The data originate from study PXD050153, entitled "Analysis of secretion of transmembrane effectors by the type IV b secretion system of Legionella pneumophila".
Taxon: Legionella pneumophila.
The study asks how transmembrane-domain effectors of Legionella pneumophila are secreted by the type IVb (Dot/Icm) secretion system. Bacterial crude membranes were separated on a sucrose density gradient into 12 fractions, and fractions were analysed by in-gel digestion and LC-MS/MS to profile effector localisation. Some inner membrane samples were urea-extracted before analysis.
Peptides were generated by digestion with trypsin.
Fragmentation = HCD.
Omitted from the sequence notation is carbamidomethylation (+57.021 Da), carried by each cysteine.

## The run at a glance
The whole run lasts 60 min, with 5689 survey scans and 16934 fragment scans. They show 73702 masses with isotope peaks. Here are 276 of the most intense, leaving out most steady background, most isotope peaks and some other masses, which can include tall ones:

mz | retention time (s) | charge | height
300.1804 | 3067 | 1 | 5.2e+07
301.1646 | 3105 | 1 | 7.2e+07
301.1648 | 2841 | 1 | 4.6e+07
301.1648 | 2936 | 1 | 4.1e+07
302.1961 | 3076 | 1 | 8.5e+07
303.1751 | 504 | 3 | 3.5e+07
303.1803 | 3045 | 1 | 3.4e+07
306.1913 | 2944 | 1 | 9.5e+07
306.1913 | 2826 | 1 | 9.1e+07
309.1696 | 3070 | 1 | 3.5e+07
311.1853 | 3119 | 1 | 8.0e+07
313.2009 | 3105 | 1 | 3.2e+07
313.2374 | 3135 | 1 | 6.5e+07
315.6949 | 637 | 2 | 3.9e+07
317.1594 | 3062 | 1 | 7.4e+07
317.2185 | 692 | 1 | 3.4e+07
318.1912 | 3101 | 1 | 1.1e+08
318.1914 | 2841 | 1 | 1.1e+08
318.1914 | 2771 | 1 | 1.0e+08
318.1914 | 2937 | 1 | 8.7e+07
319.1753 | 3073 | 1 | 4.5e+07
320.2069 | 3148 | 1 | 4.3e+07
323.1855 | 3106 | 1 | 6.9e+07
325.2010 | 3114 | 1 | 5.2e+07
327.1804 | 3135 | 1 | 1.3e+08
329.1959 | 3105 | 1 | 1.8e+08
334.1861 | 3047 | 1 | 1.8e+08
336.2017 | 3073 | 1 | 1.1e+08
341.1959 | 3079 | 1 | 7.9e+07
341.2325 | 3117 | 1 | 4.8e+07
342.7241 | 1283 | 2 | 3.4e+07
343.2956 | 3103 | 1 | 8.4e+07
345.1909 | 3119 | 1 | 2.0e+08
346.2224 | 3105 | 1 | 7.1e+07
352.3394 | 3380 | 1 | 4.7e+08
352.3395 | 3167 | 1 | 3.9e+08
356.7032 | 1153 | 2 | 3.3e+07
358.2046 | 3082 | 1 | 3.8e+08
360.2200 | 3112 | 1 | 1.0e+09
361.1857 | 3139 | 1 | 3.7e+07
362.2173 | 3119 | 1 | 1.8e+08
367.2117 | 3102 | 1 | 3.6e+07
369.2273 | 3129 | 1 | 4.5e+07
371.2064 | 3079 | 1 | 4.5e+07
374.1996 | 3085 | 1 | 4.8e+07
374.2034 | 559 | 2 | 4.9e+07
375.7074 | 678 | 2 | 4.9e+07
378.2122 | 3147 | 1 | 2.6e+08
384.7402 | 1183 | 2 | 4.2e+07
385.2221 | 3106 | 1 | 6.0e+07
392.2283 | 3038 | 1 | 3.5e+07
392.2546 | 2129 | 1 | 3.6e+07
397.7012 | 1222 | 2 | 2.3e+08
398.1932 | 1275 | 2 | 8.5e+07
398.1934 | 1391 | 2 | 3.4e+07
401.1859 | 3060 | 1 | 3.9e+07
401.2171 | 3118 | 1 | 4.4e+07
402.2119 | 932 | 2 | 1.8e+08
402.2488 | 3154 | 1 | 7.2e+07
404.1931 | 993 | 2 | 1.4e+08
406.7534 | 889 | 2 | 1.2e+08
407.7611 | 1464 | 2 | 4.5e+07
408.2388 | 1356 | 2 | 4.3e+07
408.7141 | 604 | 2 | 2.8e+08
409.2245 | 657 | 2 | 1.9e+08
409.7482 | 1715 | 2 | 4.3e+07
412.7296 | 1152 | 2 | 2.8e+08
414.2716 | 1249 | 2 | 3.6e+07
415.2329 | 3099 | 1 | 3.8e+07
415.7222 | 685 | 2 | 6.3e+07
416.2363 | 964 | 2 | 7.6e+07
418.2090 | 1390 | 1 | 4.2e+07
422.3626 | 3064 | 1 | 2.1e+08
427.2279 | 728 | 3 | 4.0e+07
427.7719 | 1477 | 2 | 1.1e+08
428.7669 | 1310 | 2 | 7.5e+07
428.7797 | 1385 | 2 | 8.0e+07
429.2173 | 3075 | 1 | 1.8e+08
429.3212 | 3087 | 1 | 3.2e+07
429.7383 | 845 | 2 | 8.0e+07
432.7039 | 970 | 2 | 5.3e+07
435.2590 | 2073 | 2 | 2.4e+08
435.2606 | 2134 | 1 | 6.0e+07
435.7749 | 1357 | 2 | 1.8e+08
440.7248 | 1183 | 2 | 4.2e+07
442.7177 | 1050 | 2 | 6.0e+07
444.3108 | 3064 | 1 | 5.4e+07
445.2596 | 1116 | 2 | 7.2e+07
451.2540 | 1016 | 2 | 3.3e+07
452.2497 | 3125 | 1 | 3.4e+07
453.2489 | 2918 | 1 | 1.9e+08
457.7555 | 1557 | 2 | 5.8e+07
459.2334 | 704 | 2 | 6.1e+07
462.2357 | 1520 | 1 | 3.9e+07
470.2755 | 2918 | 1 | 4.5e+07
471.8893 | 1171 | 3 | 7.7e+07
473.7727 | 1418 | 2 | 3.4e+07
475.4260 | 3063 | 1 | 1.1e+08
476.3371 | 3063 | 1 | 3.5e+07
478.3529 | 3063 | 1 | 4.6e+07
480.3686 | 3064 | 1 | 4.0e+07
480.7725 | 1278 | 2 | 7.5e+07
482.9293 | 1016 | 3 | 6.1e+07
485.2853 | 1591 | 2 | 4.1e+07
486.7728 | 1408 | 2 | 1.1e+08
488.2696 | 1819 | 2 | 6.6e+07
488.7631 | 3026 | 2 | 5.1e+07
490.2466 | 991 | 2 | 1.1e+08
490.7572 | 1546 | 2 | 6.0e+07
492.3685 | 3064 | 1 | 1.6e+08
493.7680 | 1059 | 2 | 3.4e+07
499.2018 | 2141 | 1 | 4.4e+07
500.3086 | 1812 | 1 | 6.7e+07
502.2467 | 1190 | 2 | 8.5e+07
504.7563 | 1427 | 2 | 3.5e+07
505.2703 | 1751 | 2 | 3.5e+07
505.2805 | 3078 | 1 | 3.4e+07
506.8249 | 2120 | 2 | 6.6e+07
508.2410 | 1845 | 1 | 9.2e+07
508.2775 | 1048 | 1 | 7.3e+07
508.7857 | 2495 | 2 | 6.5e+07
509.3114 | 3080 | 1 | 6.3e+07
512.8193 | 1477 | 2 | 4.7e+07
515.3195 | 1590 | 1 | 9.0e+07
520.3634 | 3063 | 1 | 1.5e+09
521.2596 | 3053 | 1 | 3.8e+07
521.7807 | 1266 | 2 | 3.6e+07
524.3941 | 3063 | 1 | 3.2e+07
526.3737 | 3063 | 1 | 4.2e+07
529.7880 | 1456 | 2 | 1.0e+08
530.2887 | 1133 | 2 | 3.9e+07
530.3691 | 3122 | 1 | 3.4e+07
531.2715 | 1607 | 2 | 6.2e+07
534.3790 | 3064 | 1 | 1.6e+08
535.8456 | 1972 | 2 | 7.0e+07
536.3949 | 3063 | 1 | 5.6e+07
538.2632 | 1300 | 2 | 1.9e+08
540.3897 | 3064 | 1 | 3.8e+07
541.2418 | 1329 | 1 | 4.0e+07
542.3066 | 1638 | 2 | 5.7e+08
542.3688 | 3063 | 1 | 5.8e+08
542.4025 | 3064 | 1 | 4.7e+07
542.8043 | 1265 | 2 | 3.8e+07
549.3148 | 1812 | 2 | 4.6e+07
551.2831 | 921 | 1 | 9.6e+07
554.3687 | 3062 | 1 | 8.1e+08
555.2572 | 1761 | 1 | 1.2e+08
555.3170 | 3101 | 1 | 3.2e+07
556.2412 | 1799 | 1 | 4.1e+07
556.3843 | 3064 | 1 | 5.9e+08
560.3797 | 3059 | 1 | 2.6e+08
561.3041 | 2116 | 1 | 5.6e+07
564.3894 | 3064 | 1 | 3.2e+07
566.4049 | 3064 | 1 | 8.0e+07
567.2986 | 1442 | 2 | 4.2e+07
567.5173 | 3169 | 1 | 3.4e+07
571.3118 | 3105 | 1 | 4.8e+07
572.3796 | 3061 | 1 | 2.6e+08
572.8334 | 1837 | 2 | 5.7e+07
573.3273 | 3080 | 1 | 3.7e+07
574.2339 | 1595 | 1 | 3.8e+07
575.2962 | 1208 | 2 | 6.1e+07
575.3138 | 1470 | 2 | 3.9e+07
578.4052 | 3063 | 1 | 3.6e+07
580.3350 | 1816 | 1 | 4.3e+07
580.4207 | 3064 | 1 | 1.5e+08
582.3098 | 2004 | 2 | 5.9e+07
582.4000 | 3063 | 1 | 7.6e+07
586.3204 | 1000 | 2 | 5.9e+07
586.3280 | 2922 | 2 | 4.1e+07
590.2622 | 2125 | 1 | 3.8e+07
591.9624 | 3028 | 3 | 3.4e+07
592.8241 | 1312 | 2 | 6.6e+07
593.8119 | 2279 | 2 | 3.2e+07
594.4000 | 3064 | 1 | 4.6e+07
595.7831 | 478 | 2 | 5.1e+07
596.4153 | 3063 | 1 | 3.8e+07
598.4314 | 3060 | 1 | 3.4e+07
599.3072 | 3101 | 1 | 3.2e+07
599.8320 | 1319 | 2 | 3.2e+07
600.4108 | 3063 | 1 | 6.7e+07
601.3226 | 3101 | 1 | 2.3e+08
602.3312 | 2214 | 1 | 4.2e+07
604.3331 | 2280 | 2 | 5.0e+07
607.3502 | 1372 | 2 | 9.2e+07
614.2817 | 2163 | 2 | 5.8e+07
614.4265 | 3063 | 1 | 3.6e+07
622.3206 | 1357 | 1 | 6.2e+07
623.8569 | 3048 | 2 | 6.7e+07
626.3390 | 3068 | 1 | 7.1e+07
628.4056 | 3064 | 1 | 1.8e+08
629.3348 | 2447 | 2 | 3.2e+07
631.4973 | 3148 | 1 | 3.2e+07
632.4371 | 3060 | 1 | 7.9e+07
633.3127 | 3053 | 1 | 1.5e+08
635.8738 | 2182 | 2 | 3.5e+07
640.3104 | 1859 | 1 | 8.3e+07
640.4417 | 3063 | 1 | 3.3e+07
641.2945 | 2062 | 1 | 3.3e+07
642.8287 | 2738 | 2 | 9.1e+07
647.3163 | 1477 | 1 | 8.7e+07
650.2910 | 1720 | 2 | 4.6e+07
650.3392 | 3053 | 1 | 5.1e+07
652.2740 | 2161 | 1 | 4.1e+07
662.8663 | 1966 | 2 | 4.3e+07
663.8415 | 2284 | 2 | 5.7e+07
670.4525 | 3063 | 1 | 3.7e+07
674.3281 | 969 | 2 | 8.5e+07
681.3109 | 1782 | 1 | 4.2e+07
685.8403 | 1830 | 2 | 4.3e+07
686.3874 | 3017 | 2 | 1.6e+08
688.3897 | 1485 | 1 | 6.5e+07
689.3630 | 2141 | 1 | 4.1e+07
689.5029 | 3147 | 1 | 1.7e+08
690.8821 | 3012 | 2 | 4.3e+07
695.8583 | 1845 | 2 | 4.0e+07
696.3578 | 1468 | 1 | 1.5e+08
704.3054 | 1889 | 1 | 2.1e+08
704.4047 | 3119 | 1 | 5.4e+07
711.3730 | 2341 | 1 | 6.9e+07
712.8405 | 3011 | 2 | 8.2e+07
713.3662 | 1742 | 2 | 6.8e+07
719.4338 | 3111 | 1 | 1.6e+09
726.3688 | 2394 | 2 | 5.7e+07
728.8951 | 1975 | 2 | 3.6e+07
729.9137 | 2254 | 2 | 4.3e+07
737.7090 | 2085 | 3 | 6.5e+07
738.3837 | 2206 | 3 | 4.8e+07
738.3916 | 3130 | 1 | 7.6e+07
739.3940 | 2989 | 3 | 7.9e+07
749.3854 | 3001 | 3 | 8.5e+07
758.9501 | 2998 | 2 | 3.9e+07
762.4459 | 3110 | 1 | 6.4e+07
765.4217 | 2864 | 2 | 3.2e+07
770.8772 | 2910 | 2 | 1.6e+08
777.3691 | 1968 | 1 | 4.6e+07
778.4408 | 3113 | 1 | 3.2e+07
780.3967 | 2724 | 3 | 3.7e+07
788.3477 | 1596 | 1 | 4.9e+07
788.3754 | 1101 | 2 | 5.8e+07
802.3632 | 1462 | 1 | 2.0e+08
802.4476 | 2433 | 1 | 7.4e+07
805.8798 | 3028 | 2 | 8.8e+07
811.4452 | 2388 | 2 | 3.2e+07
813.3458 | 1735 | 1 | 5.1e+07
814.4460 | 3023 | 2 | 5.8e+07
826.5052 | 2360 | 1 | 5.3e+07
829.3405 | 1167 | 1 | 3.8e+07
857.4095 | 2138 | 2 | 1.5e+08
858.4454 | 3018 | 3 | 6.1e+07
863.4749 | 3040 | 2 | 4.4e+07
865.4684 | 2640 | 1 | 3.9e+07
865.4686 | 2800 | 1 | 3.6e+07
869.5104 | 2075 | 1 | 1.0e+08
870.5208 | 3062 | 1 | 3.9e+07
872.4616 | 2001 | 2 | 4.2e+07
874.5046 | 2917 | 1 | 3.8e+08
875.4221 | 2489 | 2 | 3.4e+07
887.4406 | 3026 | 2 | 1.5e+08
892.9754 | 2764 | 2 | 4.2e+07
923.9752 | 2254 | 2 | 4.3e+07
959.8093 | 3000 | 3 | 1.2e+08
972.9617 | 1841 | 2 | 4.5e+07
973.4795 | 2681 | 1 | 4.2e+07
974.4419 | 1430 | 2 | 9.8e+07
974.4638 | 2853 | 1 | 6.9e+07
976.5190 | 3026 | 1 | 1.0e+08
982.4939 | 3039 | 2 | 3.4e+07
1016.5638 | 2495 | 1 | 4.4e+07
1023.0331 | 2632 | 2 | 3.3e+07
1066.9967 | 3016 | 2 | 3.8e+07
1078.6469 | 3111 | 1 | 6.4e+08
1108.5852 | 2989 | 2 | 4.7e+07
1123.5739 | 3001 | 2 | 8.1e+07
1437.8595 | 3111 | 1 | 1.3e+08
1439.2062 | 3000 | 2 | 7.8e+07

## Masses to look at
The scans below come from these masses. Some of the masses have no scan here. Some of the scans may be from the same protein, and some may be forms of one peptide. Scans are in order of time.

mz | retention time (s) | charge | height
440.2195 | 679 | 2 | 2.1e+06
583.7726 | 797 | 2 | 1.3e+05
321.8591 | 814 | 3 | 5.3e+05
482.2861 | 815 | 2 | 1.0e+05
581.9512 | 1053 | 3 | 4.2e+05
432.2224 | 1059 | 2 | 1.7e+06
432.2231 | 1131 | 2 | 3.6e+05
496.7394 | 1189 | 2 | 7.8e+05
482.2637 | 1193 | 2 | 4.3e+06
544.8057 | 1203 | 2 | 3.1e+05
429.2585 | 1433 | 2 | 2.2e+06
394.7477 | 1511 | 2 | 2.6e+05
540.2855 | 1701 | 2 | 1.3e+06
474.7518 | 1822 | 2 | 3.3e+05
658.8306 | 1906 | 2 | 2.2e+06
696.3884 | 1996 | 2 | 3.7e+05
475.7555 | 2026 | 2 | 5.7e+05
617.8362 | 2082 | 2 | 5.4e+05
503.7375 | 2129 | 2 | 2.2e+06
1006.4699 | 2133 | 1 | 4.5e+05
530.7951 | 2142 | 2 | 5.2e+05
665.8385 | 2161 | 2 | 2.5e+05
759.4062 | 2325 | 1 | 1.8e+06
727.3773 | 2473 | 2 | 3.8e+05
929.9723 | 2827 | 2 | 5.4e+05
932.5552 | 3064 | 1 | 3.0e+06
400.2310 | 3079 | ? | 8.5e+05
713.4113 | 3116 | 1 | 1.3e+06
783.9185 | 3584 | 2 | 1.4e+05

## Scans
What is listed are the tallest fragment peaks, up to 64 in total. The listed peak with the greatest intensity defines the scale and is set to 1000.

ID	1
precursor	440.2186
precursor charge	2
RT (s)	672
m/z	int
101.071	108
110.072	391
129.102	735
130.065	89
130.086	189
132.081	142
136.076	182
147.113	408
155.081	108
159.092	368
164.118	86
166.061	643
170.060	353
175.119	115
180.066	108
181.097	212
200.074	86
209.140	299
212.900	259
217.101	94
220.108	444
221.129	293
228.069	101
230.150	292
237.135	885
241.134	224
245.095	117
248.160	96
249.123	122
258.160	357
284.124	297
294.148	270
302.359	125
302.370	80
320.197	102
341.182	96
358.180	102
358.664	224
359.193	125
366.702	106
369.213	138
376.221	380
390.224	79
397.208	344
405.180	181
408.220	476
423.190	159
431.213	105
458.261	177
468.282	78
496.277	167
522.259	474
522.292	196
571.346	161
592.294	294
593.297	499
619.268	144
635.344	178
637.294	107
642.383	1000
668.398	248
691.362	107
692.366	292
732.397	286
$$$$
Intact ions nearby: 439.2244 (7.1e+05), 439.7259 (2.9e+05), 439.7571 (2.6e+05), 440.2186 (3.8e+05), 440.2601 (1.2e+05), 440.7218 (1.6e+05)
Fragment assignments:
- y1-H2O, 129.10
- y1-NH3, 130.09
- y1, 147.11
- b2-CH4SO, 181.10
- a2, 217.10
- y2-CH4SO, 230.15
- b2, 245.10
- y2, 294.15
- b3, 358.18
- y3-CH4SO, 359.19
- y6^2, 366.70
- y3-H2O, 405.18
- precursor-CH4SO^2, 408.22
- y3, 423.19
- precursor-H2O^2, 431.21
- y4-CH4SO, 458.26
- y4, 522.26
- b5-CH4SO, 522.29
- y5-CH4SO, 571.35
- y5, 635.34
- y6-CH4SO, 668.40
- y6, 732.40
Suggested sequence: M(ox)PLVEM(ox)K
Confidence: very high, 99%
Source protein: ATP-grasp domain-containing protein (JBJ86_11905, A0AAN5PKL7)

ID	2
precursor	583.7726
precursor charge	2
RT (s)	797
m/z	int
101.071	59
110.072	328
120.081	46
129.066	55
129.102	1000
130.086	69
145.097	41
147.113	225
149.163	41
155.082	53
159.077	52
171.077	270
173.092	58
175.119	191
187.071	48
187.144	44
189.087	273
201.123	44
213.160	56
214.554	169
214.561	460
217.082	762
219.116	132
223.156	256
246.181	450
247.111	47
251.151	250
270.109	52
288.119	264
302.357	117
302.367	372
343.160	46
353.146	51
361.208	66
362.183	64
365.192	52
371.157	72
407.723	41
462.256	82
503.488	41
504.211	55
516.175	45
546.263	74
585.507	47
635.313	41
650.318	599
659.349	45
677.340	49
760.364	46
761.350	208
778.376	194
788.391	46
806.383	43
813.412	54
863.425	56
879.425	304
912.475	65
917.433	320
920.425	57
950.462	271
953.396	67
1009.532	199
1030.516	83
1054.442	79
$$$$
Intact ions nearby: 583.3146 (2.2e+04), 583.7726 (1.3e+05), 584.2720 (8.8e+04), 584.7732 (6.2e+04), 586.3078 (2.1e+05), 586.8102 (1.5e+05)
Fragment assignments:
- immonium Q, 101.07
- y1-H2O, 129.10
- y1-NH3, 130.09
- y1, 147.11
- a2, 189.09
- b2, 217.08
- y2, 246.18
- b3-H2O, 270.11
- b3, 288.12
- y3, 361.21
- b4-H2O, 371.16
- y4, 462.26
- y6, 650.32
- y7-H2O, 760.36
- y7-NH3, 761.35
- y7, 778.38
- y8, 879.43
- y9, 950.46
Suggested sequence: TDATQGMTDVK
Confidence: very high, 99%
Source protein: Catalase-peroxidase 2 (katG2, Q9WXB9)

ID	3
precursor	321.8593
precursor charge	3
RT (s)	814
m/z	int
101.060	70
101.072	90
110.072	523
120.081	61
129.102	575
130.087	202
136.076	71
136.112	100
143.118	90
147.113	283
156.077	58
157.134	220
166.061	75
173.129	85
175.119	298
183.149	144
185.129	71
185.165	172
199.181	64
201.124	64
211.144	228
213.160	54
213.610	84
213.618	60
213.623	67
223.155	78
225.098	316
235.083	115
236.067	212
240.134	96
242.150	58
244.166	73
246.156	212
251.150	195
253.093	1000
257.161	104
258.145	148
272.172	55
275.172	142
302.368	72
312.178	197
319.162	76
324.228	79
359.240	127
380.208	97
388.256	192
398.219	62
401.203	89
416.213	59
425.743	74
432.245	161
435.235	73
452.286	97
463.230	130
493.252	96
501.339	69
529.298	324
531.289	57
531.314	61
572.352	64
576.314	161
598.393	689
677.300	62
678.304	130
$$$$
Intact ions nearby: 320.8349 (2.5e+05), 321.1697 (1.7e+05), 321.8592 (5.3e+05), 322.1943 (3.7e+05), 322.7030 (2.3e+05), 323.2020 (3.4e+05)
Fragment assignments:
- immonium Q, 101.07
- immonium H, 110.07
- y1-H2O, 129.10
- y1-NH3, 130.09
- y1, 147.11
- a2, 201.12
- y2-H2O, 257.16
- y2-NH3, 258.15
- y2, 275.17
- internal-PLI, 324.23
- y3, 388.26
- y7^2, 425.74
- a4, 435.24
- internal-PLIQ, 452.29
- b4, 463.23
- y4, 501.34
- b5, 576.31
- y5, 598.39
Suggested sequence: IDHPLIQK
Confidence: very high, 99%
Source protein: Lpg1106 family Dot/Icm T4SS effector (JBJ86_13770, A0AAN5T2B1)

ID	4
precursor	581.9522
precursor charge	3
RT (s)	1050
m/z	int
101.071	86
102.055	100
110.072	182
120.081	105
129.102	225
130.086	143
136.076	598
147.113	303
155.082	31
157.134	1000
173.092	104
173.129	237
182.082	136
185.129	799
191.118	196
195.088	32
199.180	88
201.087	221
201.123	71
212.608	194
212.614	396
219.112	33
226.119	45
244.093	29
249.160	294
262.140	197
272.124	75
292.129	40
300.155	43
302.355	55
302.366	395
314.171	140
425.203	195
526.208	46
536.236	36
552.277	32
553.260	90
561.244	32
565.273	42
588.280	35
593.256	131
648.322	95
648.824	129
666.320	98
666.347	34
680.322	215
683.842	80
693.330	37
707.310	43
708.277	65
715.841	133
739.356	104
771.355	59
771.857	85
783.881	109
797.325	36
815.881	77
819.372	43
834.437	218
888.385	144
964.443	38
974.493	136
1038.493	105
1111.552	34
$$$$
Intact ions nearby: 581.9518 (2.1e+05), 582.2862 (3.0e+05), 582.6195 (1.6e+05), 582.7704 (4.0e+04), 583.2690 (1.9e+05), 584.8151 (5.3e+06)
Fragment assignments:
- immonium Q, 101.07
- immonium E, 102.06
- immonium H, 110.07
- y1-H2O, 129.10
- y1-NH3, 130.09
- immonium Y, 136.08
- y1, 147.11
- a2, 157.13
- internal-AE-CO, 173.09
- b2, 185.13
- internal-HG, 195.09
- internal-AE, 201.09
- y2, 262.14
- internal-AEA, 272.12
- internal-QY, 292.13
- b3, 314.17
- y3, 425.20
- internal-PSHGM(ox), 526.21
- y4-NH3, 536.24
- y4, 553.26
- y10^2, 588.28
- y12-CH4SO^2, 648.32
- y12-CH4SO^2 M+1, 648.82
- y5, 666.35
- y12^2, 680.32
- y13-CH4SO^2, 683.84
- y13^2, 715.84
- y14-H2O^2, 771.36
- y14-H2O^2 M+1, 771.86
- y15-CH4SO^2, 783.88
- y15^2, 815.88
- y7, 834.44
- y8-NH3, 964.44
- y9-CH4SO, 974.49
- y9, 1038.49
- y10-CH4SO, 1111.55
Suggested sequence: LAEAPSHGM(ox)PALQYDK
Confidence: very high, 99%
Source protein: ParA family protein (soj, A0A133WX00)

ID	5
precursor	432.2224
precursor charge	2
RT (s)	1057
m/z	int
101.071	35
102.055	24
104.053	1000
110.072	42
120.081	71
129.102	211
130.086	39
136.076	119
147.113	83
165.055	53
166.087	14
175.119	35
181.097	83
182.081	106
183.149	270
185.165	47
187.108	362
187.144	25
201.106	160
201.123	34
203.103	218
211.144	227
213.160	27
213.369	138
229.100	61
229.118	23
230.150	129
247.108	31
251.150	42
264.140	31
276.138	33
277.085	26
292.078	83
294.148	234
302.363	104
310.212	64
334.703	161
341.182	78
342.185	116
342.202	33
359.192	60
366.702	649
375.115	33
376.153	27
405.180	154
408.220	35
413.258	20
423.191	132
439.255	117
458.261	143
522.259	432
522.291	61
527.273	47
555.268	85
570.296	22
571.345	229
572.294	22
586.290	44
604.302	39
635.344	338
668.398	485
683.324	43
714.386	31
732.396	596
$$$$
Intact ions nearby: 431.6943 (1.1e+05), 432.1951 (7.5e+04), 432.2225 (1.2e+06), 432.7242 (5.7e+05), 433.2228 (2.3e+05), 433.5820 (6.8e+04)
Compared with scan 1, the neutral mass is about 15.99 Da lighter. Recurring here: that scan's y1, y2, y3, y4, y5, y6 and y6^2. Moved by the same mass: scan 1's b2 to 229.10, b3 to 342.19.
Fragment assignments:
- immonium E, 102.06
- immonium M, 104.05
- y1-H2O, 129.10
- y1-NH3, 130.09
- y1, 147.11
- internal-PL-CO, 183.15
- internal-LV-CO, 185.17
- a2, 201.11
- internal-VE-CO, 201.12
- internal-PL, 211.14
- internal-LV, 213.16
- b2, 229.10
- internal-VE, 229.12
- y2-CH4SO, 230.15
- y2-H2O, 276.14
- internal-EM(ox), 277.09
- y2, 294.15
- internal-PLV, 310.21
- y6-CH4SO^2, 334.70
- b3, 342.19
- internal-LVE, 342.20
- y3-CH4SO, 359.19
- y6^2, 366.70
- internal-VEM(ox), 376.15
- y3-H2O, 405.18
- y3, 423.19
- internal-PLVE, 439.26
- y4-CH4SO, 458.26
- y4, 522.26
- b5, 570.30
- y5-CH4SO, 571.35
- internal-PLVEM(ox), 586.29
- y5, 635.34
- y6-CH4SO, 668.40
- y6-H2O, 714.39
- y6, 732.40
Suggested sequence: MPLVEM(ox)K
Confidence: very high, 99%
Source protein: ATP-grasp domain-containing protein (JBJ86_11905, A0AAN5PKL7)

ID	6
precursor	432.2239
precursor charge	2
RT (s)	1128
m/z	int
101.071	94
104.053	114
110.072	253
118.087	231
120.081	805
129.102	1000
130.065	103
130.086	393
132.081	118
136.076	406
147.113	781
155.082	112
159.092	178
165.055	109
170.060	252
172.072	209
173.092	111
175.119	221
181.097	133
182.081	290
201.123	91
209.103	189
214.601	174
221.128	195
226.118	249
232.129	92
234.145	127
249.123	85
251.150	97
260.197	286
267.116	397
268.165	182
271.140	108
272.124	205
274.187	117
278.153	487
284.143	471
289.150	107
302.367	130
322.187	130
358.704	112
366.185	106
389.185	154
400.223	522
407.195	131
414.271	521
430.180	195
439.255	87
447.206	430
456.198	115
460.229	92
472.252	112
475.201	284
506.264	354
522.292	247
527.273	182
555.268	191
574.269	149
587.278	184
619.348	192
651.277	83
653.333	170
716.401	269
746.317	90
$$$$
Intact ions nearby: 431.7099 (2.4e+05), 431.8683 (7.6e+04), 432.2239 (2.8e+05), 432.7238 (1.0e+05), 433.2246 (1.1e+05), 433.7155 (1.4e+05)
Compared with scan 1, the neutral mass is about 15.99 Da lighter. Recurring here: scan 1's y1. Moved by the same mass: scan 1's y2 to 278.15, y3 to 407.20, y4 to 506.26, y5 to 619.35, y6 to 716.40.
Fragment assignments:
- immonium M, 104.05
- y1-H2O, 129.10
- y1-NH3, 130.09
- y1, 147.11
- b2-CH4SO, 181.10
- y2, 278.15
- y6^2, 358.70
- y3-H2O, 389.19
- precursor-CH4SO^2, 400.22
- y3, 407.20
- internal-PLVE, 439.26
- y4, 506.26
- b5-CH4SO, 522.29
- y5, 619.35
- b6-CH4SO, 653.33
- y6, 716.40
Suggested sequence: M(ox)PLVEMK
Confidence: very high, 99%
Source protein: ATP-grasp domain-containing protein (JBJ86_11905, A0AAN5PKL7)

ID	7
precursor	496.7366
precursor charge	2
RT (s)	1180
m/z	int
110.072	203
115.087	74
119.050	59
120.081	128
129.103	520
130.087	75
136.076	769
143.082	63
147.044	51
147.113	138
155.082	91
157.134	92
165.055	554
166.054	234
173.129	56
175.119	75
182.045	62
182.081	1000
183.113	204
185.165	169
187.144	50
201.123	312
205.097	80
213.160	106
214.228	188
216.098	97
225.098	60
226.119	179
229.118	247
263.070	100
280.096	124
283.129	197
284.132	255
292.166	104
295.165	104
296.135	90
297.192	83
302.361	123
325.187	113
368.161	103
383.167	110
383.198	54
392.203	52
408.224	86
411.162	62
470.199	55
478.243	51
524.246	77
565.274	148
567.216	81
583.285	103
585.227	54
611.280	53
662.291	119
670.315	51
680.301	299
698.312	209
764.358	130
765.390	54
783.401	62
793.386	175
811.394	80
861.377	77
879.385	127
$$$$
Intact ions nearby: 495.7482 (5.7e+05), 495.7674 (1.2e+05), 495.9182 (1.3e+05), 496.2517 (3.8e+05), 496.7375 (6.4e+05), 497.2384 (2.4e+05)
Fragment assignments:
- immonium H, 110.07
- immonium Y, 136.08
- y1, 182.08
- a2, 201.12
- b2, 229.12
- y2, 295.17
- internal-TGH, 296.14
- internal-TGHS, 383.17
- internal-DTGH, 411.16
- b5, 524.25
- a6, 583.29
- b6, 611.28
- a7, 670.32
- b7-H2O, 680.30
- b7, 698.31
- y7, 764.36
- a8, 783.40
- b8-H2O, 793.39
- b8, 811.39
- y8-H2O, 861.38
- y8, 879.39
Suggested sequence: LDTGHSSLY
Confidence: very high, 99%
Source protein: Lpg1106 family Dot/Icm T4SS effector (JBJ86_13770, A0AAN5T2B1)

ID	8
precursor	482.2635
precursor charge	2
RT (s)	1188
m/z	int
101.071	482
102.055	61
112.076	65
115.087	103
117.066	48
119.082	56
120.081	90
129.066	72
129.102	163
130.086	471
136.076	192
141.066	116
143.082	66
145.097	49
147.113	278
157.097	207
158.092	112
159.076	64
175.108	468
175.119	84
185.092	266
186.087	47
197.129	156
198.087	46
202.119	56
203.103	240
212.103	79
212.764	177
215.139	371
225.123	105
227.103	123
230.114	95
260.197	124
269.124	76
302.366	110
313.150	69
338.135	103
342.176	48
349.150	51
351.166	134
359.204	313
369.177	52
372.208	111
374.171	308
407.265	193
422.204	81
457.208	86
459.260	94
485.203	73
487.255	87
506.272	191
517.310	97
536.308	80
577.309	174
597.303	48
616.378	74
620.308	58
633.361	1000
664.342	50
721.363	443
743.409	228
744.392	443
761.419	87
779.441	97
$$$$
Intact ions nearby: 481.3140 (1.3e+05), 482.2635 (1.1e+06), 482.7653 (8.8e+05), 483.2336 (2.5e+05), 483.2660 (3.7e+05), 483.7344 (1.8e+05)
Fragment assignments:
- immonium Q, 101.07
- immonium E, 102.06
- immonium F, 120.08
- y1-H2O, 129.10
- y1-NH3, 130.09
- y1, 147.11
- a2, 175.11
- b2-H2O, 185.09
- internal-TQ-CO, 202.12
- b2, 203.10
- internal-TQ-H2O, 212.10
- internal-PE, 227.10
- internal-TQ, 230.11
- y2, 260.20
- b3-H2O, 313.15
- y6-H2O^2, 372.21
- internal-PEF, 374.17
- y3, 407.27
- internal-PEFI, 487.26
- y4, 536.31
- y5, 633.36
- y6-H2O, 743.41
- y6-NH3, 744.39
- y6, 761.42
Suggested sequence: TTQPEFIK
Confidence: very high, 99%
Source protein: ATP-grasp domain-containing protein (JBJ86_11905, A0AAN5PKL7)

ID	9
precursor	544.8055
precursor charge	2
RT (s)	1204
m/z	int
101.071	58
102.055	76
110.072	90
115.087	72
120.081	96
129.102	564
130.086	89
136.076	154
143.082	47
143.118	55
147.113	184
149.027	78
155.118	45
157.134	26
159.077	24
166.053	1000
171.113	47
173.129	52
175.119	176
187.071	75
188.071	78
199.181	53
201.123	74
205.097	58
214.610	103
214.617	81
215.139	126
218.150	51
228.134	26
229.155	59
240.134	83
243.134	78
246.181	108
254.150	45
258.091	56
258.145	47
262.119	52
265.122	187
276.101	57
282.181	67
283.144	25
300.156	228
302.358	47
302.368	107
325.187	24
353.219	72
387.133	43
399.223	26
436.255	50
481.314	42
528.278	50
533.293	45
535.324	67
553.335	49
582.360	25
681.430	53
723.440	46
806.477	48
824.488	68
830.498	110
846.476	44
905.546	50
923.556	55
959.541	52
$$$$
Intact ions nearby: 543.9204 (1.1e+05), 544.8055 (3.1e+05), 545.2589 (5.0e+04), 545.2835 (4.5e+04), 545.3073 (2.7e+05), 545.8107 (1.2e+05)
Fragment assignments:
- immonium E, 102.06
- y1, 166.05
- y2-CH4SO, 201.12
- a2, 215.14
- b2, 243.13
- y2, 265.12
- b5-H2O^2, 282.18
- b3-H2O, 353.22
- internal-PLAATV, 553.34
- b7, 723.44
- b8-H2O, 806.48
- b8, 824.49
- y8, 846.48
- b9-H2O, 905.55
- b9, 923.56
Suggested sequence: LEKPLAATVM(ox)
Confidence: low, 60%
Source protein: Catalase-peroxidase 2 (katG2, Q9WXB9), if the peptide is right

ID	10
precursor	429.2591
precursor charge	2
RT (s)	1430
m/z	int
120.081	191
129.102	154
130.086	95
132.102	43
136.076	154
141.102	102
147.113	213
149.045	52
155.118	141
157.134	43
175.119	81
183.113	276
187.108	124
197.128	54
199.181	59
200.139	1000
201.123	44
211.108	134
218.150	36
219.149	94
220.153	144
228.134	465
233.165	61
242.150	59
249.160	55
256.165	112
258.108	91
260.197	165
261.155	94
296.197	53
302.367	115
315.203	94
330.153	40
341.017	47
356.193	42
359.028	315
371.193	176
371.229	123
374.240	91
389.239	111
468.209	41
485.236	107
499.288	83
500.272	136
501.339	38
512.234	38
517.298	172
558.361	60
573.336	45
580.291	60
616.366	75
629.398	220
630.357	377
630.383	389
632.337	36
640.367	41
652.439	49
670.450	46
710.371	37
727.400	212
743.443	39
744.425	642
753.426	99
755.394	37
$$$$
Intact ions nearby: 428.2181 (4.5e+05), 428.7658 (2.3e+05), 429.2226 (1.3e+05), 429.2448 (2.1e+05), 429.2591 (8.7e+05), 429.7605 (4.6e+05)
Fragment assignments:
- y1-H2O, 129.10
- y1-NH3, 130.09
- y1, 147.11
- a2, 200.14
- b2-NH3, 211.11
- b2, 228.13
- internal-IQ, 242.15
- internal-QE, 258.11
- y2, 260.20
- internal-NIQ, 356.19
- internal-IQE, 371.19
- y3-H2O, 371.23
- y3, 389.24
- internal-NIQE, 485.24
- y4-H2O, 499.29
- y4-NH3, 500.27
- y4, 517.30
- y5, 630.38
- y6-NH3, 727.40
- y6, 744.43
Suggested sequence: INIQELK
Confidence: high, 90%

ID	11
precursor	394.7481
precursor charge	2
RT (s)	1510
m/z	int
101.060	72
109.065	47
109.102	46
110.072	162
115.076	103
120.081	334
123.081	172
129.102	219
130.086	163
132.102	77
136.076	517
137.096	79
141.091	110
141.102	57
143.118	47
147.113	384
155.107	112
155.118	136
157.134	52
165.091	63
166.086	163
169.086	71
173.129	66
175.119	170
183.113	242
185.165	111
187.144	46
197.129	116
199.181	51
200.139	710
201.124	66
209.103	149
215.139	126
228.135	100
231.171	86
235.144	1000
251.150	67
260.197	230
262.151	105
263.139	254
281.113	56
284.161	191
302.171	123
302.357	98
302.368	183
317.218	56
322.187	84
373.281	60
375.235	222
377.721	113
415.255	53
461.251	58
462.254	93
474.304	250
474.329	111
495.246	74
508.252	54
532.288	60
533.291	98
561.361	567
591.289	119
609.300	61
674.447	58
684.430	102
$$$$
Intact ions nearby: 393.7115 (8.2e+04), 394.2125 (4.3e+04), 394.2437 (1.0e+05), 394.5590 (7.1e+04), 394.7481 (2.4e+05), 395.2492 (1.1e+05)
Fragment assignments:
- y1-H2O, 129.10
- y1-NH3, 130.09
- y1, 147.11
- a2, 200.14
- b2, 228.14
- y2, 260.20
- internal-STL-H2O, 284.16
- internal-STL, 302.17
- y3, 373.28
- internal-STLL, 415.26
- y4, 474.33
- y5, 561.36
Suggested sequence: INSTLLK
Confidence: moderate, 80%
Source protein: 4-phosphoerythronate dehydrogenase (I8Y58_000472, A0AAN5KP64), if the peptide is right

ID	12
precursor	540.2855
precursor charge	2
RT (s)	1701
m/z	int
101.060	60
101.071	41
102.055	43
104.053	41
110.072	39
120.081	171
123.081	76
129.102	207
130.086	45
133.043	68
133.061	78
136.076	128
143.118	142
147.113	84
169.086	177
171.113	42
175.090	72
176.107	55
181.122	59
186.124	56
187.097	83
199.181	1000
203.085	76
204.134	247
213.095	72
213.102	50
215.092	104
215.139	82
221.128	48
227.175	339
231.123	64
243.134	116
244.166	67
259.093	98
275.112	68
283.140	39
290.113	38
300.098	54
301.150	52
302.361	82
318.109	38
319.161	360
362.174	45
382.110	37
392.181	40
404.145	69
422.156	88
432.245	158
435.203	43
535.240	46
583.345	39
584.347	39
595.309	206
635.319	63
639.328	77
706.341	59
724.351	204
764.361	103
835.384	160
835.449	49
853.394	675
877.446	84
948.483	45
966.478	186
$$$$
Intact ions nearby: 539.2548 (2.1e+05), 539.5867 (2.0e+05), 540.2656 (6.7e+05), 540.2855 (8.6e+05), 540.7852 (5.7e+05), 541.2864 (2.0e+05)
Fragment assignments:
- immonium E, 102.06
- y1-H2O, 129.10
- y1-NH3, 130.09
- immonium Y, 136.08
- y1, 147.11
- y2-H2O, 186.12
- a2, 199.18
- y2, 204.13
- internal-LE-CO, 215.14
- b2, 227.18
- internal-LE, 243.13
- internal-EE, 259.09
- y3-H2O, 301.15
- y3, 319.16
- internal-YID, 392.18
- internal-EEY-H2O, 404.15
- internal-EEY, 422.16
- y4, 432.25
- internal-LEEY, 535.24
- y5, 595.31
- y6-H2O, 706.34
- y6, 724.35
- y7-H2O, 835.38
- y7, 853.39
- y8, 966.48
Suggested sequence: LLEEYIDGK
Confidence: very high, 99%
Source protein: ATP-grasp domain-containing protein (JBJ86_11905, A0AAN5PKL7)

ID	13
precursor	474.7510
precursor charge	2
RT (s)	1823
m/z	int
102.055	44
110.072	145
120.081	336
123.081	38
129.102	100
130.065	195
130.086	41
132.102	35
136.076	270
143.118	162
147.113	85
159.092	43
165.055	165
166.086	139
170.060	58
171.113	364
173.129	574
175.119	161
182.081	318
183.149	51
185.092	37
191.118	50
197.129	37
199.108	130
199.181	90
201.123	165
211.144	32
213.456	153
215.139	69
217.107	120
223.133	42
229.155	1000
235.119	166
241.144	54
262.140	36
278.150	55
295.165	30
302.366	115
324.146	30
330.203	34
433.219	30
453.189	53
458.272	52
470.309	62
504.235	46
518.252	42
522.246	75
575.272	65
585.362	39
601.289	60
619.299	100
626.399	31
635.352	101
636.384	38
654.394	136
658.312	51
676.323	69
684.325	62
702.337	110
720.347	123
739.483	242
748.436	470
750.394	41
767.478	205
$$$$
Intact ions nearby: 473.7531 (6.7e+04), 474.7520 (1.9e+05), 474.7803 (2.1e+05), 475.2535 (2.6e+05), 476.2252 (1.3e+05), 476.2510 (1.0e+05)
Fragment assignments:
- immonium H, 110.07
- y1, 132.10
- immonium W, 159.09
- a2, 171.11
- b2, 199.11
- y2-H2O, 211.14
- y2, 229.16
- b3-H2O, 278.15
- y3, 330.20
- b4, 433.22
- internal-PPHW, 518.25
- internal-PHWT, 522.25
- b5-H2O, 601.29
- b5, 619.30
- b6-H2O, 702.34
- b6, 720.35
- y6, 750.39
Suggested sequence: TPPHWTPL
Confidence: very high, 98%
Source protein: Lpg1106 family Dot/Icm T4SS effector (JBJ86_13770, A0AAN5T2B1)

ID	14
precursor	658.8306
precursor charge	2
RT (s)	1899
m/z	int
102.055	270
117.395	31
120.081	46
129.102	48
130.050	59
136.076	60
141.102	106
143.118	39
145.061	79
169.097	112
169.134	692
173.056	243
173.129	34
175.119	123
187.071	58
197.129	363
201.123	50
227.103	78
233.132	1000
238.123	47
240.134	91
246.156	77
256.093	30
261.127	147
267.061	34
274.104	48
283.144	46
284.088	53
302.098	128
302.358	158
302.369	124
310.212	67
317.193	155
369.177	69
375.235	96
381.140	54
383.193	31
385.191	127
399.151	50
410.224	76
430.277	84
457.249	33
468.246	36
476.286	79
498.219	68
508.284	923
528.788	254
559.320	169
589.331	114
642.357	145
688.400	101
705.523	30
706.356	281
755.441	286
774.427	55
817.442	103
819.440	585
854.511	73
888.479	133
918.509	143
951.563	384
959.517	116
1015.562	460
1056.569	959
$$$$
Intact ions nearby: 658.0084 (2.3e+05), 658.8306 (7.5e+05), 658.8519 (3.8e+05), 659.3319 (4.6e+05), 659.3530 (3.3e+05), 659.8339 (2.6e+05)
Fragment assignments:
- immonium E, 102.06
- a2, 145.06
- b2, 173.06
- y1, 175.12
- y2, 246.16
- a3, 274.10
- b3-H2O, 284.09
- b3, 302.10
- internal-PVL, 310.21
- y3, 317.19
- b4-H2O, 381.14
- internal-GEPV, 383.19
- b4, 399.15
- y7^2, 410.22
- y4, 430.28
- internal-PVLM(ox), 457.25
- y9-CH4SO^2, 476.29
- b5, 498.22
- y9^2, 508.28
- y5, 559.32
- y6-CH4SO, 642.36
- y6, 706.36
- y7-CH4SO, 755.44
- y7, 819.44
- y8-CH4SO, 854.51
- y8, 918.51
- y9-CH4SO, 951.56
- y9, 1015.56
Suggested sequence: DGEPVLM(ox)EIAAR
Confidence: very high, 99%
Source protein: ATP-grasp domain-containing protein (JBJ86_11905, A0AAN5PKL7)
Another precursor seems to contribute: M(ox)IPAAEVVDLSR/2 at m/z 658.85, with b2 261.13, y3 375.24, y5 589.33, y6 688.40, y7 817.44, y8 888.48, y9 959.52, y10 1056.57

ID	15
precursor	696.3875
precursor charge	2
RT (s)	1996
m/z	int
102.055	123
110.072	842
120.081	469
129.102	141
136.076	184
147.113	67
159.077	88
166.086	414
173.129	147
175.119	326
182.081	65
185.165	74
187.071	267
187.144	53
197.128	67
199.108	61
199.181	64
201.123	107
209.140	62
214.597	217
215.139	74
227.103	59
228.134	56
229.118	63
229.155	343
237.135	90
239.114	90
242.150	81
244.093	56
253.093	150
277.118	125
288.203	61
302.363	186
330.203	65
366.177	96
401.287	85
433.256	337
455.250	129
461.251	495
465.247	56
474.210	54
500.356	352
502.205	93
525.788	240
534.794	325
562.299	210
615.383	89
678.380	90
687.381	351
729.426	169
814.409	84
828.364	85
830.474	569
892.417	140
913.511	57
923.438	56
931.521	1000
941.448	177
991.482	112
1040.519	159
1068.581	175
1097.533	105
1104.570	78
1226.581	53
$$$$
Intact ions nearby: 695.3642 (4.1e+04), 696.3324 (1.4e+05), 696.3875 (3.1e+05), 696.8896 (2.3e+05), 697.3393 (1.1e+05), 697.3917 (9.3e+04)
Fragment assignments:
- immonium H, 110.07
- y1, 175.12
- a2, 197.13
- internal-VH-CO, 209.14
- internal-VH, 237.14
- internal-HT, 239.11
- y2, 288.20
- y3, 401.29
- a4, 433.26
- b4, 461.25
- y4, 500.36
- y9-H2O^2, 525.79
- y9^2, 534.79
- b5, 562.30
- y5, 615.38
- precursor-H2O^2, 687.38
- y6, 729.43
- y7, 830.47
- b8, 892.42
- y8-H2O, 913.51
- y8, 931.52
- b9, 991.48
- y9, 1068.58
- b10, 1104.57
Suggested sequence: (pyro)-QLVHTTNDVLLR
Confidence: very high, 99%
Source protein: ParA family protein (soj, A0A133WX00)

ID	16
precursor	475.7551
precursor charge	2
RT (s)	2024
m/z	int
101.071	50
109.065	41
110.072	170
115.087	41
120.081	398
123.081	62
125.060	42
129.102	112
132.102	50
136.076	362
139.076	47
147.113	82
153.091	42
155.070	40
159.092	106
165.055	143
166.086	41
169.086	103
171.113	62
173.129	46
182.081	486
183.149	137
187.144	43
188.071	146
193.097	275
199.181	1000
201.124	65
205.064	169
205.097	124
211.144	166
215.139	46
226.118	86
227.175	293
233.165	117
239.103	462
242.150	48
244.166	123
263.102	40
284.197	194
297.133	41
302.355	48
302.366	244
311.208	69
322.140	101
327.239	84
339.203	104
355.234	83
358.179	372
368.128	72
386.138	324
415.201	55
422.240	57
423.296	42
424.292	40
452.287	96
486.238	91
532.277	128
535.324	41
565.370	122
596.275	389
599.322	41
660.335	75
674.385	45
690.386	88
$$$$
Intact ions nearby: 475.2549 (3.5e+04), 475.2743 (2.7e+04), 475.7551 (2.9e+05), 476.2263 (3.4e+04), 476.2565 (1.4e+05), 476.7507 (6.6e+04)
Fragment assignments: no assignments
Suggested sequence: unidentified

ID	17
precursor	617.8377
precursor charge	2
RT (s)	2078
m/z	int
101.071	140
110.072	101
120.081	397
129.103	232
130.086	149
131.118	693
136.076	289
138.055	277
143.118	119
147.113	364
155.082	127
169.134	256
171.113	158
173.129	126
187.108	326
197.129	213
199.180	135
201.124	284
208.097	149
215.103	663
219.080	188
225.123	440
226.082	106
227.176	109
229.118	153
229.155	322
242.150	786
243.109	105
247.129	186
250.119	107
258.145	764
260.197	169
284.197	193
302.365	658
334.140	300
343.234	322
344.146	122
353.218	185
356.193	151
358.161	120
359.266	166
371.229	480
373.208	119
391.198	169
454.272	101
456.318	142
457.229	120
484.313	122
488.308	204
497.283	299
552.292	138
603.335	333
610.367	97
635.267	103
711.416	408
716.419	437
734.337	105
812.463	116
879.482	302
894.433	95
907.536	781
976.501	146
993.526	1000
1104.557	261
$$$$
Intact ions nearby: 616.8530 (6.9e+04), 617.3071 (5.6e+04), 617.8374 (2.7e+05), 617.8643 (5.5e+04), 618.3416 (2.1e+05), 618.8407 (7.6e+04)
Fragment assignments:
- immonium Q, 101.07
- y1-H2O, 129.10
- y1-NH3, 130.09
- immonium Y, 136.08
- y1, 147.11
- b2-NH3, 225.12
- b2, 242.15
- y2, 260.20
- internal-DQ(deam)V, 344.15
- b3, 356.19
- internal-IDQ(deam), 358.16
- y3, 359.27
- internal-NYI, 391.20
- internal-IDQ(deam)V, 457.23
- y4, 488.31
- y9-H2O^2, 552.29
- y5, 603.34
- y6, 716.42
- y7, 879.48
- y8-NH3, 976.50
- y8, 993.53
- y9-NH3, 1104.56
Suggested sequence: IQNYIDQ(deam)VIK
Confidence: very high, 99%
Source protein: ATP-grasp domain-containing protein (JBJ86_11905, A0AAN5PKL7)

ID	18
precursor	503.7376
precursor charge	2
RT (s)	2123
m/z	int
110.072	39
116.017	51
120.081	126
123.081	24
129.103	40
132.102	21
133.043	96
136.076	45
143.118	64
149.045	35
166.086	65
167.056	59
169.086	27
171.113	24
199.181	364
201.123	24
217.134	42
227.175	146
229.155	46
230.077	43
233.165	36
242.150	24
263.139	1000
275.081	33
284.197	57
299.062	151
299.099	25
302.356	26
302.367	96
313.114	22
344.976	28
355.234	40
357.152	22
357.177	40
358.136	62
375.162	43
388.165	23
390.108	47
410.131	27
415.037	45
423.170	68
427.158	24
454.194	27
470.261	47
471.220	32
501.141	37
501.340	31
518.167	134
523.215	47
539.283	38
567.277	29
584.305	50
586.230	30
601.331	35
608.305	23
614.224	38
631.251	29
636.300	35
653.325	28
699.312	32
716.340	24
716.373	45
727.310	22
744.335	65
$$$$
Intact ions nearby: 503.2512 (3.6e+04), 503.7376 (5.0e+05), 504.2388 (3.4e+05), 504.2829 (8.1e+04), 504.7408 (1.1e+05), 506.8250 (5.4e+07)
Fragment assignments:
- immonium F, 120.08
- immonium C(cam), 133.04
- internal-LG-CO, 143.12
- y1, 166.09
- internal-LG, 171.11
- a2, 199.18
- b2, 227.18
- internal-DN, 230.08
- internal-LGA, 242.15
- y2, 263.14
- internal-NC, 275.08
- b3, 284.20
- b4, 355.23
- internal-LGAD, 357.18
- internal-GADN, 358.14
- internal-DNC, 390.11
- y3, 423.17
- b5, 470.26
- b6-NH3, 567.28
- b6, 584.31
- a7, 716.34
- b7-NH3, 727.31
- b7, 744.34
Suggested sequence: ILGADNCPF
Confidence: very high, 99%
Source protein: ATP-grasp domain-containing protein (JBJ86_11905, A0AAN5PKL7)

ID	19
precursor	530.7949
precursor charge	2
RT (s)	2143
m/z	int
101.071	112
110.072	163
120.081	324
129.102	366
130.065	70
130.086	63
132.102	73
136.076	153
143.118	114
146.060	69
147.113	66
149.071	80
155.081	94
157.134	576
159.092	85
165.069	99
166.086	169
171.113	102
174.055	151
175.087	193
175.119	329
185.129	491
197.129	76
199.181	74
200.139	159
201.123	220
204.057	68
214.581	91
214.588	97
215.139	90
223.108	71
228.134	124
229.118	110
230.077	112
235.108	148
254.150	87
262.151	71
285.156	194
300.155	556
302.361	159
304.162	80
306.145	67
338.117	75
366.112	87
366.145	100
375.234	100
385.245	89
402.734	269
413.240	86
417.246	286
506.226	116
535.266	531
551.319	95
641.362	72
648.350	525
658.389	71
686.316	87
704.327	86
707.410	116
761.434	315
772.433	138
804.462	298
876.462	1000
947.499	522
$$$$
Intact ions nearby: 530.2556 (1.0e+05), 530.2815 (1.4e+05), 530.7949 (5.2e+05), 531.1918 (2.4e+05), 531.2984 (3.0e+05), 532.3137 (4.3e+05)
Fragment assignments:
- a2, 157.13
- y1, 175.12
- b2, 185.13
- internal-LS, 201.12
- internal-DL, 229.12
- y2, 262.15
- b3, 300.16
- y3, 375.23
- a4, 385.25
- b4, 413.24
- y4, 535.27
- y5, 648.35
- y6, 761.43
- y7, 876.46
- y8, 947.50
Suggested sequence: IADLLCLSR
Confidence: very high, 99%
Source protein: ATP-grasp domain-containing protein (JBJ86_11905, A0AAN5PKL7)

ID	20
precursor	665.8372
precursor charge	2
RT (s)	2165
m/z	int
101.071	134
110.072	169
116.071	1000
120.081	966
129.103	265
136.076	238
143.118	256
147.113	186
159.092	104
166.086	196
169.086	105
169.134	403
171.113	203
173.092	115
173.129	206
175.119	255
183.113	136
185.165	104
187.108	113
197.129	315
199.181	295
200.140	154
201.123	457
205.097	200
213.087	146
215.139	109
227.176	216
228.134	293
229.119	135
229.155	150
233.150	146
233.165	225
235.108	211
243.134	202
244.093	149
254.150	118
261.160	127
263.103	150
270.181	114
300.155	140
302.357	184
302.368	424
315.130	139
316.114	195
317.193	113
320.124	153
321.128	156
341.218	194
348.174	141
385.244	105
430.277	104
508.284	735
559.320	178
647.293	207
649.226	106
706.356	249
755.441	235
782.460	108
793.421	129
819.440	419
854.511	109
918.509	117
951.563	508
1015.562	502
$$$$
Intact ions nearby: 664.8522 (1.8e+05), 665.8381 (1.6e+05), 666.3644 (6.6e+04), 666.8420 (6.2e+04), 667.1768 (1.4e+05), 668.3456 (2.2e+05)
Fragment assignments: no assignments
Suggested sequence: no peptide assigned

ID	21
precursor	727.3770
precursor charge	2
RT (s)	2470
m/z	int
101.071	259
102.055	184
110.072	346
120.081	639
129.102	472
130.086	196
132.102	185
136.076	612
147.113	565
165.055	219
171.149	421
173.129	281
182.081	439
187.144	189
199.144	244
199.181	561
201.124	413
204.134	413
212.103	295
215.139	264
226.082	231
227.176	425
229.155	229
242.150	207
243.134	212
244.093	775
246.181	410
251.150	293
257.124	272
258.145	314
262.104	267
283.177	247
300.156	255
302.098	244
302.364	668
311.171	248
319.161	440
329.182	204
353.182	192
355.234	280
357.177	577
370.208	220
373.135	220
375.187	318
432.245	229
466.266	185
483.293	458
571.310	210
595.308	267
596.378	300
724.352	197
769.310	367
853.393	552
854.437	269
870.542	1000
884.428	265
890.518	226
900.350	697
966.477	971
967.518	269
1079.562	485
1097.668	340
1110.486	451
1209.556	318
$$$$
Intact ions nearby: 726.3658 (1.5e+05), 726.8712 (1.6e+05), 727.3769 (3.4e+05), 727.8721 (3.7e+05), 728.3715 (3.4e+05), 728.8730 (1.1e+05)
Against scan 12, the neutral mass is about 374.18 Da heavier. The peaks in common include that scan's y1, y2, y3, y4, y5, y6, y7 and y8.
Fragment assignments:
- immonium E, 102.06
- y1-H2O, 129.10
- y1-NH3, 130.09
- immonium Y, 136.08
- y1, 147.11
- y2, 204.13
- b3-H2O, 244.09
- b3, 262.10
- y3, 319.16
- b4-H2O, 357.18
- b4, 375.19
- y4, 432.25
- y5, 595.31
- y6, 724.35
- y7, 853.39
- y8, 966.48
- y9, 1079.56
Suggested sequence: SSSLLLEEYIDGK
Confidence: very high, 99%
Source protein: ATP-grasp domain-containing protein (JBJ86_11905, A0AAN5PKL7)

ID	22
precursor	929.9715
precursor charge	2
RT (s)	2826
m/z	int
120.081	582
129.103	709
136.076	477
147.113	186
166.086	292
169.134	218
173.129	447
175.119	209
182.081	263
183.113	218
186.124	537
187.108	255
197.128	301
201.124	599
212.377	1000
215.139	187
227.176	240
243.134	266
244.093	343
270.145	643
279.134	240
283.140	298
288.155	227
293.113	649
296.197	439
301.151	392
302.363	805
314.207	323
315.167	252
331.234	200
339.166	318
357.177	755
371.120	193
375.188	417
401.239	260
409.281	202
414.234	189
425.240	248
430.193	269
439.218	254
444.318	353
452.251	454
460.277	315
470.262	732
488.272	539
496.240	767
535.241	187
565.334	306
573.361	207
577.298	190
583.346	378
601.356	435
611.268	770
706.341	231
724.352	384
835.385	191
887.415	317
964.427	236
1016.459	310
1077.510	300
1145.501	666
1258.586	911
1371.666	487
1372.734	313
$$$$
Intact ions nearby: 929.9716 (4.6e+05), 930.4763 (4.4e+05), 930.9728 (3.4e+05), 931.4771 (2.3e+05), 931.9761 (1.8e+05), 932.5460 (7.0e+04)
Against scan 21, this peptide measures about 405.19 Da heavier. Shifted by that mass: scan 21's y3 to 724.35 (y6 here), y7 to 1258.59 (y10 here), y8 to 1371.67 (y11 here).
Fragment assignments:
- immonium Y, 136.08
- a2, 173.13
- y1, 182.08
- b2-H2O, 183.11
- internal-GK, 186.12
- b2, 201.12
- internal-LE-CO, 215.14
- internal-LL, 227.18
- internal-LE, 243.13
- b3-H2O, 270.15
- b3, 288.16
- y2-H2O, 293.11
- internal-SLL-H2O, 296.20
- internal-DGK, 301.15
- internal-SLL, 314.21
- internal-GKE, 315.17
- b4-H2O, 357.18
- b4, 375.19
- internal-SSLL, 401.24
- internal-IDGK, 414.23
- internal-DGKE, 430.19
- y3, 439.22
- a5, 460.28
- b5-H2O, 470.26
- b5, 488.27
- y4, 496.24
- internal-LEEY, 535.24
- a6, 573.36
- b6-H2O, 583.35
- b6, 601.36
- y5, 611.27
- y6-H2O, 706.34
- y6, 724.35
- y7, 887.42
- y8, 1016.46
- y9, 1145.50
- y10, 1258.59
- y11, 1371.67
Suggested sequence: LSSSLLLEEYIDGKEY
Confidence: very high, 99%
Source protein: ATP-grasp domain-containing protein (JBJ86_11905, A0AAN5PKL7)

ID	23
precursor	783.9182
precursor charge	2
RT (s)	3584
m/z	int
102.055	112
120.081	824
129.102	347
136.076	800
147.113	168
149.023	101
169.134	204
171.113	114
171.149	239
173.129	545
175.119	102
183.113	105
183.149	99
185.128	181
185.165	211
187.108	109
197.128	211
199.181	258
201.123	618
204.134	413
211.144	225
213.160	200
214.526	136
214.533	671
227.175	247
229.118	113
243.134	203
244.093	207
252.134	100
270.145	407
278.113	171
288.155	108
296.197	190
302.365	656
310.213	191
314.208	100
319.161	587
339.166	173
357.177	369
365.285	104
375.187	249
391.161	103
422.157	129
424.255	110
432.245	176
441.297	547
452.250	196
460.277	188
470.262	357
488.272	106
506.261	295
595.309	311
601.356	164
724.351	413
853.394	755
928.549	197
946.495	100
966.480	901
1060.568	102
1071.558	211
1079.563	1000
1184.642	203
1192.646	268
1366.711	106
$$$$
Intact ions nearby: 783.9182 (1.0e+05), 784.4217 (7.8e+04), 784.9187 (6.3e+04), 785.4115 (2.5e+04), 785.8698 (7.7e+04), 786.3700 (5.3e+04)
Relative to scan 21, the neutral mass is about 113.08 Da heavier. The peaks in common include scan 21's y2, y3, y4, y5, y6, y7, y8 and y9. Shifted by that mass: that scan's b3 to 375.19 (b4 here), b4 to 488.27 (b5 here).
Fragment assignments:
- immonium E, 102.06
- y1-H2O, 129.10
- immonium Y, 136.08
- y1, 147.11
- a2, 173.13
- b2-H2O, 183.11
- y2-NH3, 187.11
- internal-LL-CO, 199.18
- b2, 201.12
- y2, 204.13
- internal-LL, 227.18
- internal-ID, 229.12
- internal-LE, 243.13
- b3-H2O, 270.15
- b3, 288.16
- internal-SLL-H2O, 296.20
- internal-SLL, 314.21
- y3, 319.16
- b4-H2O, 357.18
- b4, 375.19
- internal-EEY, 422.16
- y4, 432.25
- a5, 460.28
- b5-H2O, 470.26
- b5, 488.27
- y5, 595.31
- b6, 601.36
- y6, 724.35
- y7, 853.39
- y8, 966.48
- y9, 1079.56
- y10, 1192.65
- y12, 1366.71
Suggested sequence: LSSSLLLEEYIDGK
Confidence: very high, 99%
Source protein: ATP-grasp domain-containing protein (JBJ86_11905, A0AAN5PKL7)

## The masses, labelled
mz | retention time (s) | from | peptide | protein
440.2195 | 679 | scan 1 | M(ox)PLVEM(ox)K | ATP-grasp domain-containing protein (A0AAN5PKL7)
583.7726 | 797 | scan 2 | TDATQGMTDVK | katG2
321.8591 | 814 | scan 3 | IDHPLIQK | Lpg1106 family Dot/Icm T4SS effector (A0AAN5T2B1)
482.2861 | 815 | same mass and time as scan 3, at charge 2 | IDHPLIQK | Lpg1106 family Dot/Icm T4SS effector (A0AAN5T2B1)
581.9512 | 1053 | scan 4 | LAEAPSHGM(ox)PALQYDK | soj
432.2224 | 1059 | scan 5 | MPLVEM(ox)K | ATP-grasp domain-containing protein (A0AAN5PKL7)
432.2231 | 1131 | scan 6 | M(ox)PLVEMK | ATP-grasp domain-containing protein (A0AAN5PKL7)
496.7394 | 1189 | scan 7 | LDTGHSSLY | Lpg1106 family Dot/Icm T4SS effector (A0AAN5T2B1)
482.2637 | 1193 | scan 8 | TTQPEFIK | ATP-grasp domain-containing protein (A0AAN5PKL7)
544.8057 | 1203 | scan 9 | LEKPLAATVM(ox) (uncertain) | katG2, if the peptide is right
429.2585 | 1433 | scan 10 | INIQELK | -
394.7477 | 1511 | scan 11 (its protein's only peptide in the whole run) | INSTLLK (uncertain) | 4-phosphoerythronate dehydrogenase (A0AAN5KP64), if the peptide is right (rests on one peptide)
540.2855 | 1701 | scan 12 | LLEEYIDGK | ATP-grasp domain-containing protein (A0AAN5PKL7)
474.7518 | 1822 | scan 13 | TPPHWTPL | Lpg1106 family Dot/Icm T4SS effector (A0AAN5T2B1)
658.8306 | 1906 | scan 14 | DGEPVLM(ox)EIAAR | ATP-grasp domain-containing protein (A0AAN5PKL7)
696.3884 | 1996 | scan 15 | (pyro)-QLVHTTNDVLLR | soj
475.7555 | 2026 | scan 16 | unassigned | -
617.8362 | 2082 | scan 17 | IQNYIDQ(deam)VIK | ATP-grasp domain-containing protein (A0AAN5PKL7)
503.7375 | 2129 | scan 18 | ILGADNCPF | ATP-grasp domain-containing protein (A0AAN5PKL7)
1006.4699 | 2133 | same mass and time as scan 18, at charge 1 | ILGADNCPF | ATP-grasp domain-containing protein (A0AAN5PKL7)
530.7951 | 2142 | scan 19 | IADLLCLSR | ATP-grasp domain-containing protein (A0AAN5PKL7)
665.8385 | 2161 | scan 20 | unassigned | -
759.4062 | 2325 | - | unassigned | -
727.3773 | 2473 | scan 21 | SSSLLLEEYIDGK | ATP-grasp domain-containing protein (A0AAN5PKL7)
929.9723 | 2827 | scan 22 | LSSSLLLEEYIDGKEY | ATP-grasp domain-containing protein (A0AAN5PKL7)
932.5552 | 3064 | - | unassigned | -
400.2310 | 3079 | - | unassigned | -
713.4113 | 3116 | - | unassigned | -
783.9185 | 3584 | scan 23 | LSSSLLLEEYIDGK | ATP-grasp domain-containing protein (A0AAN5PKL7)

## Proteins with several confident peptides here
- Scans 1, 5, 6, 8, 12, 14, 17, 18, 19, 21, 22 and 23: 10 peptides of ATP-grasp domain-containing protein (JBJ86_11905, A0AAN5PKL7). These scans cover residues 51-58, 259-274, 320-338, 347-358, 364-372 and 389-395 of its 476 residues.
- Scans 3, 7 and 13: 3 peptides of Lpg1106 family Dot/Icm T4SS effector (JBJ86_13770, A0AAN5T2B1). These scans cover residues 85-92, 309-317 and 346-353 of its 424 residues.
- Scans 4 and 15: 2 peptides of ParA family protein (soj, A0A133WX00). These scans cover residues 55-66 and 218-233 of its 256 residues.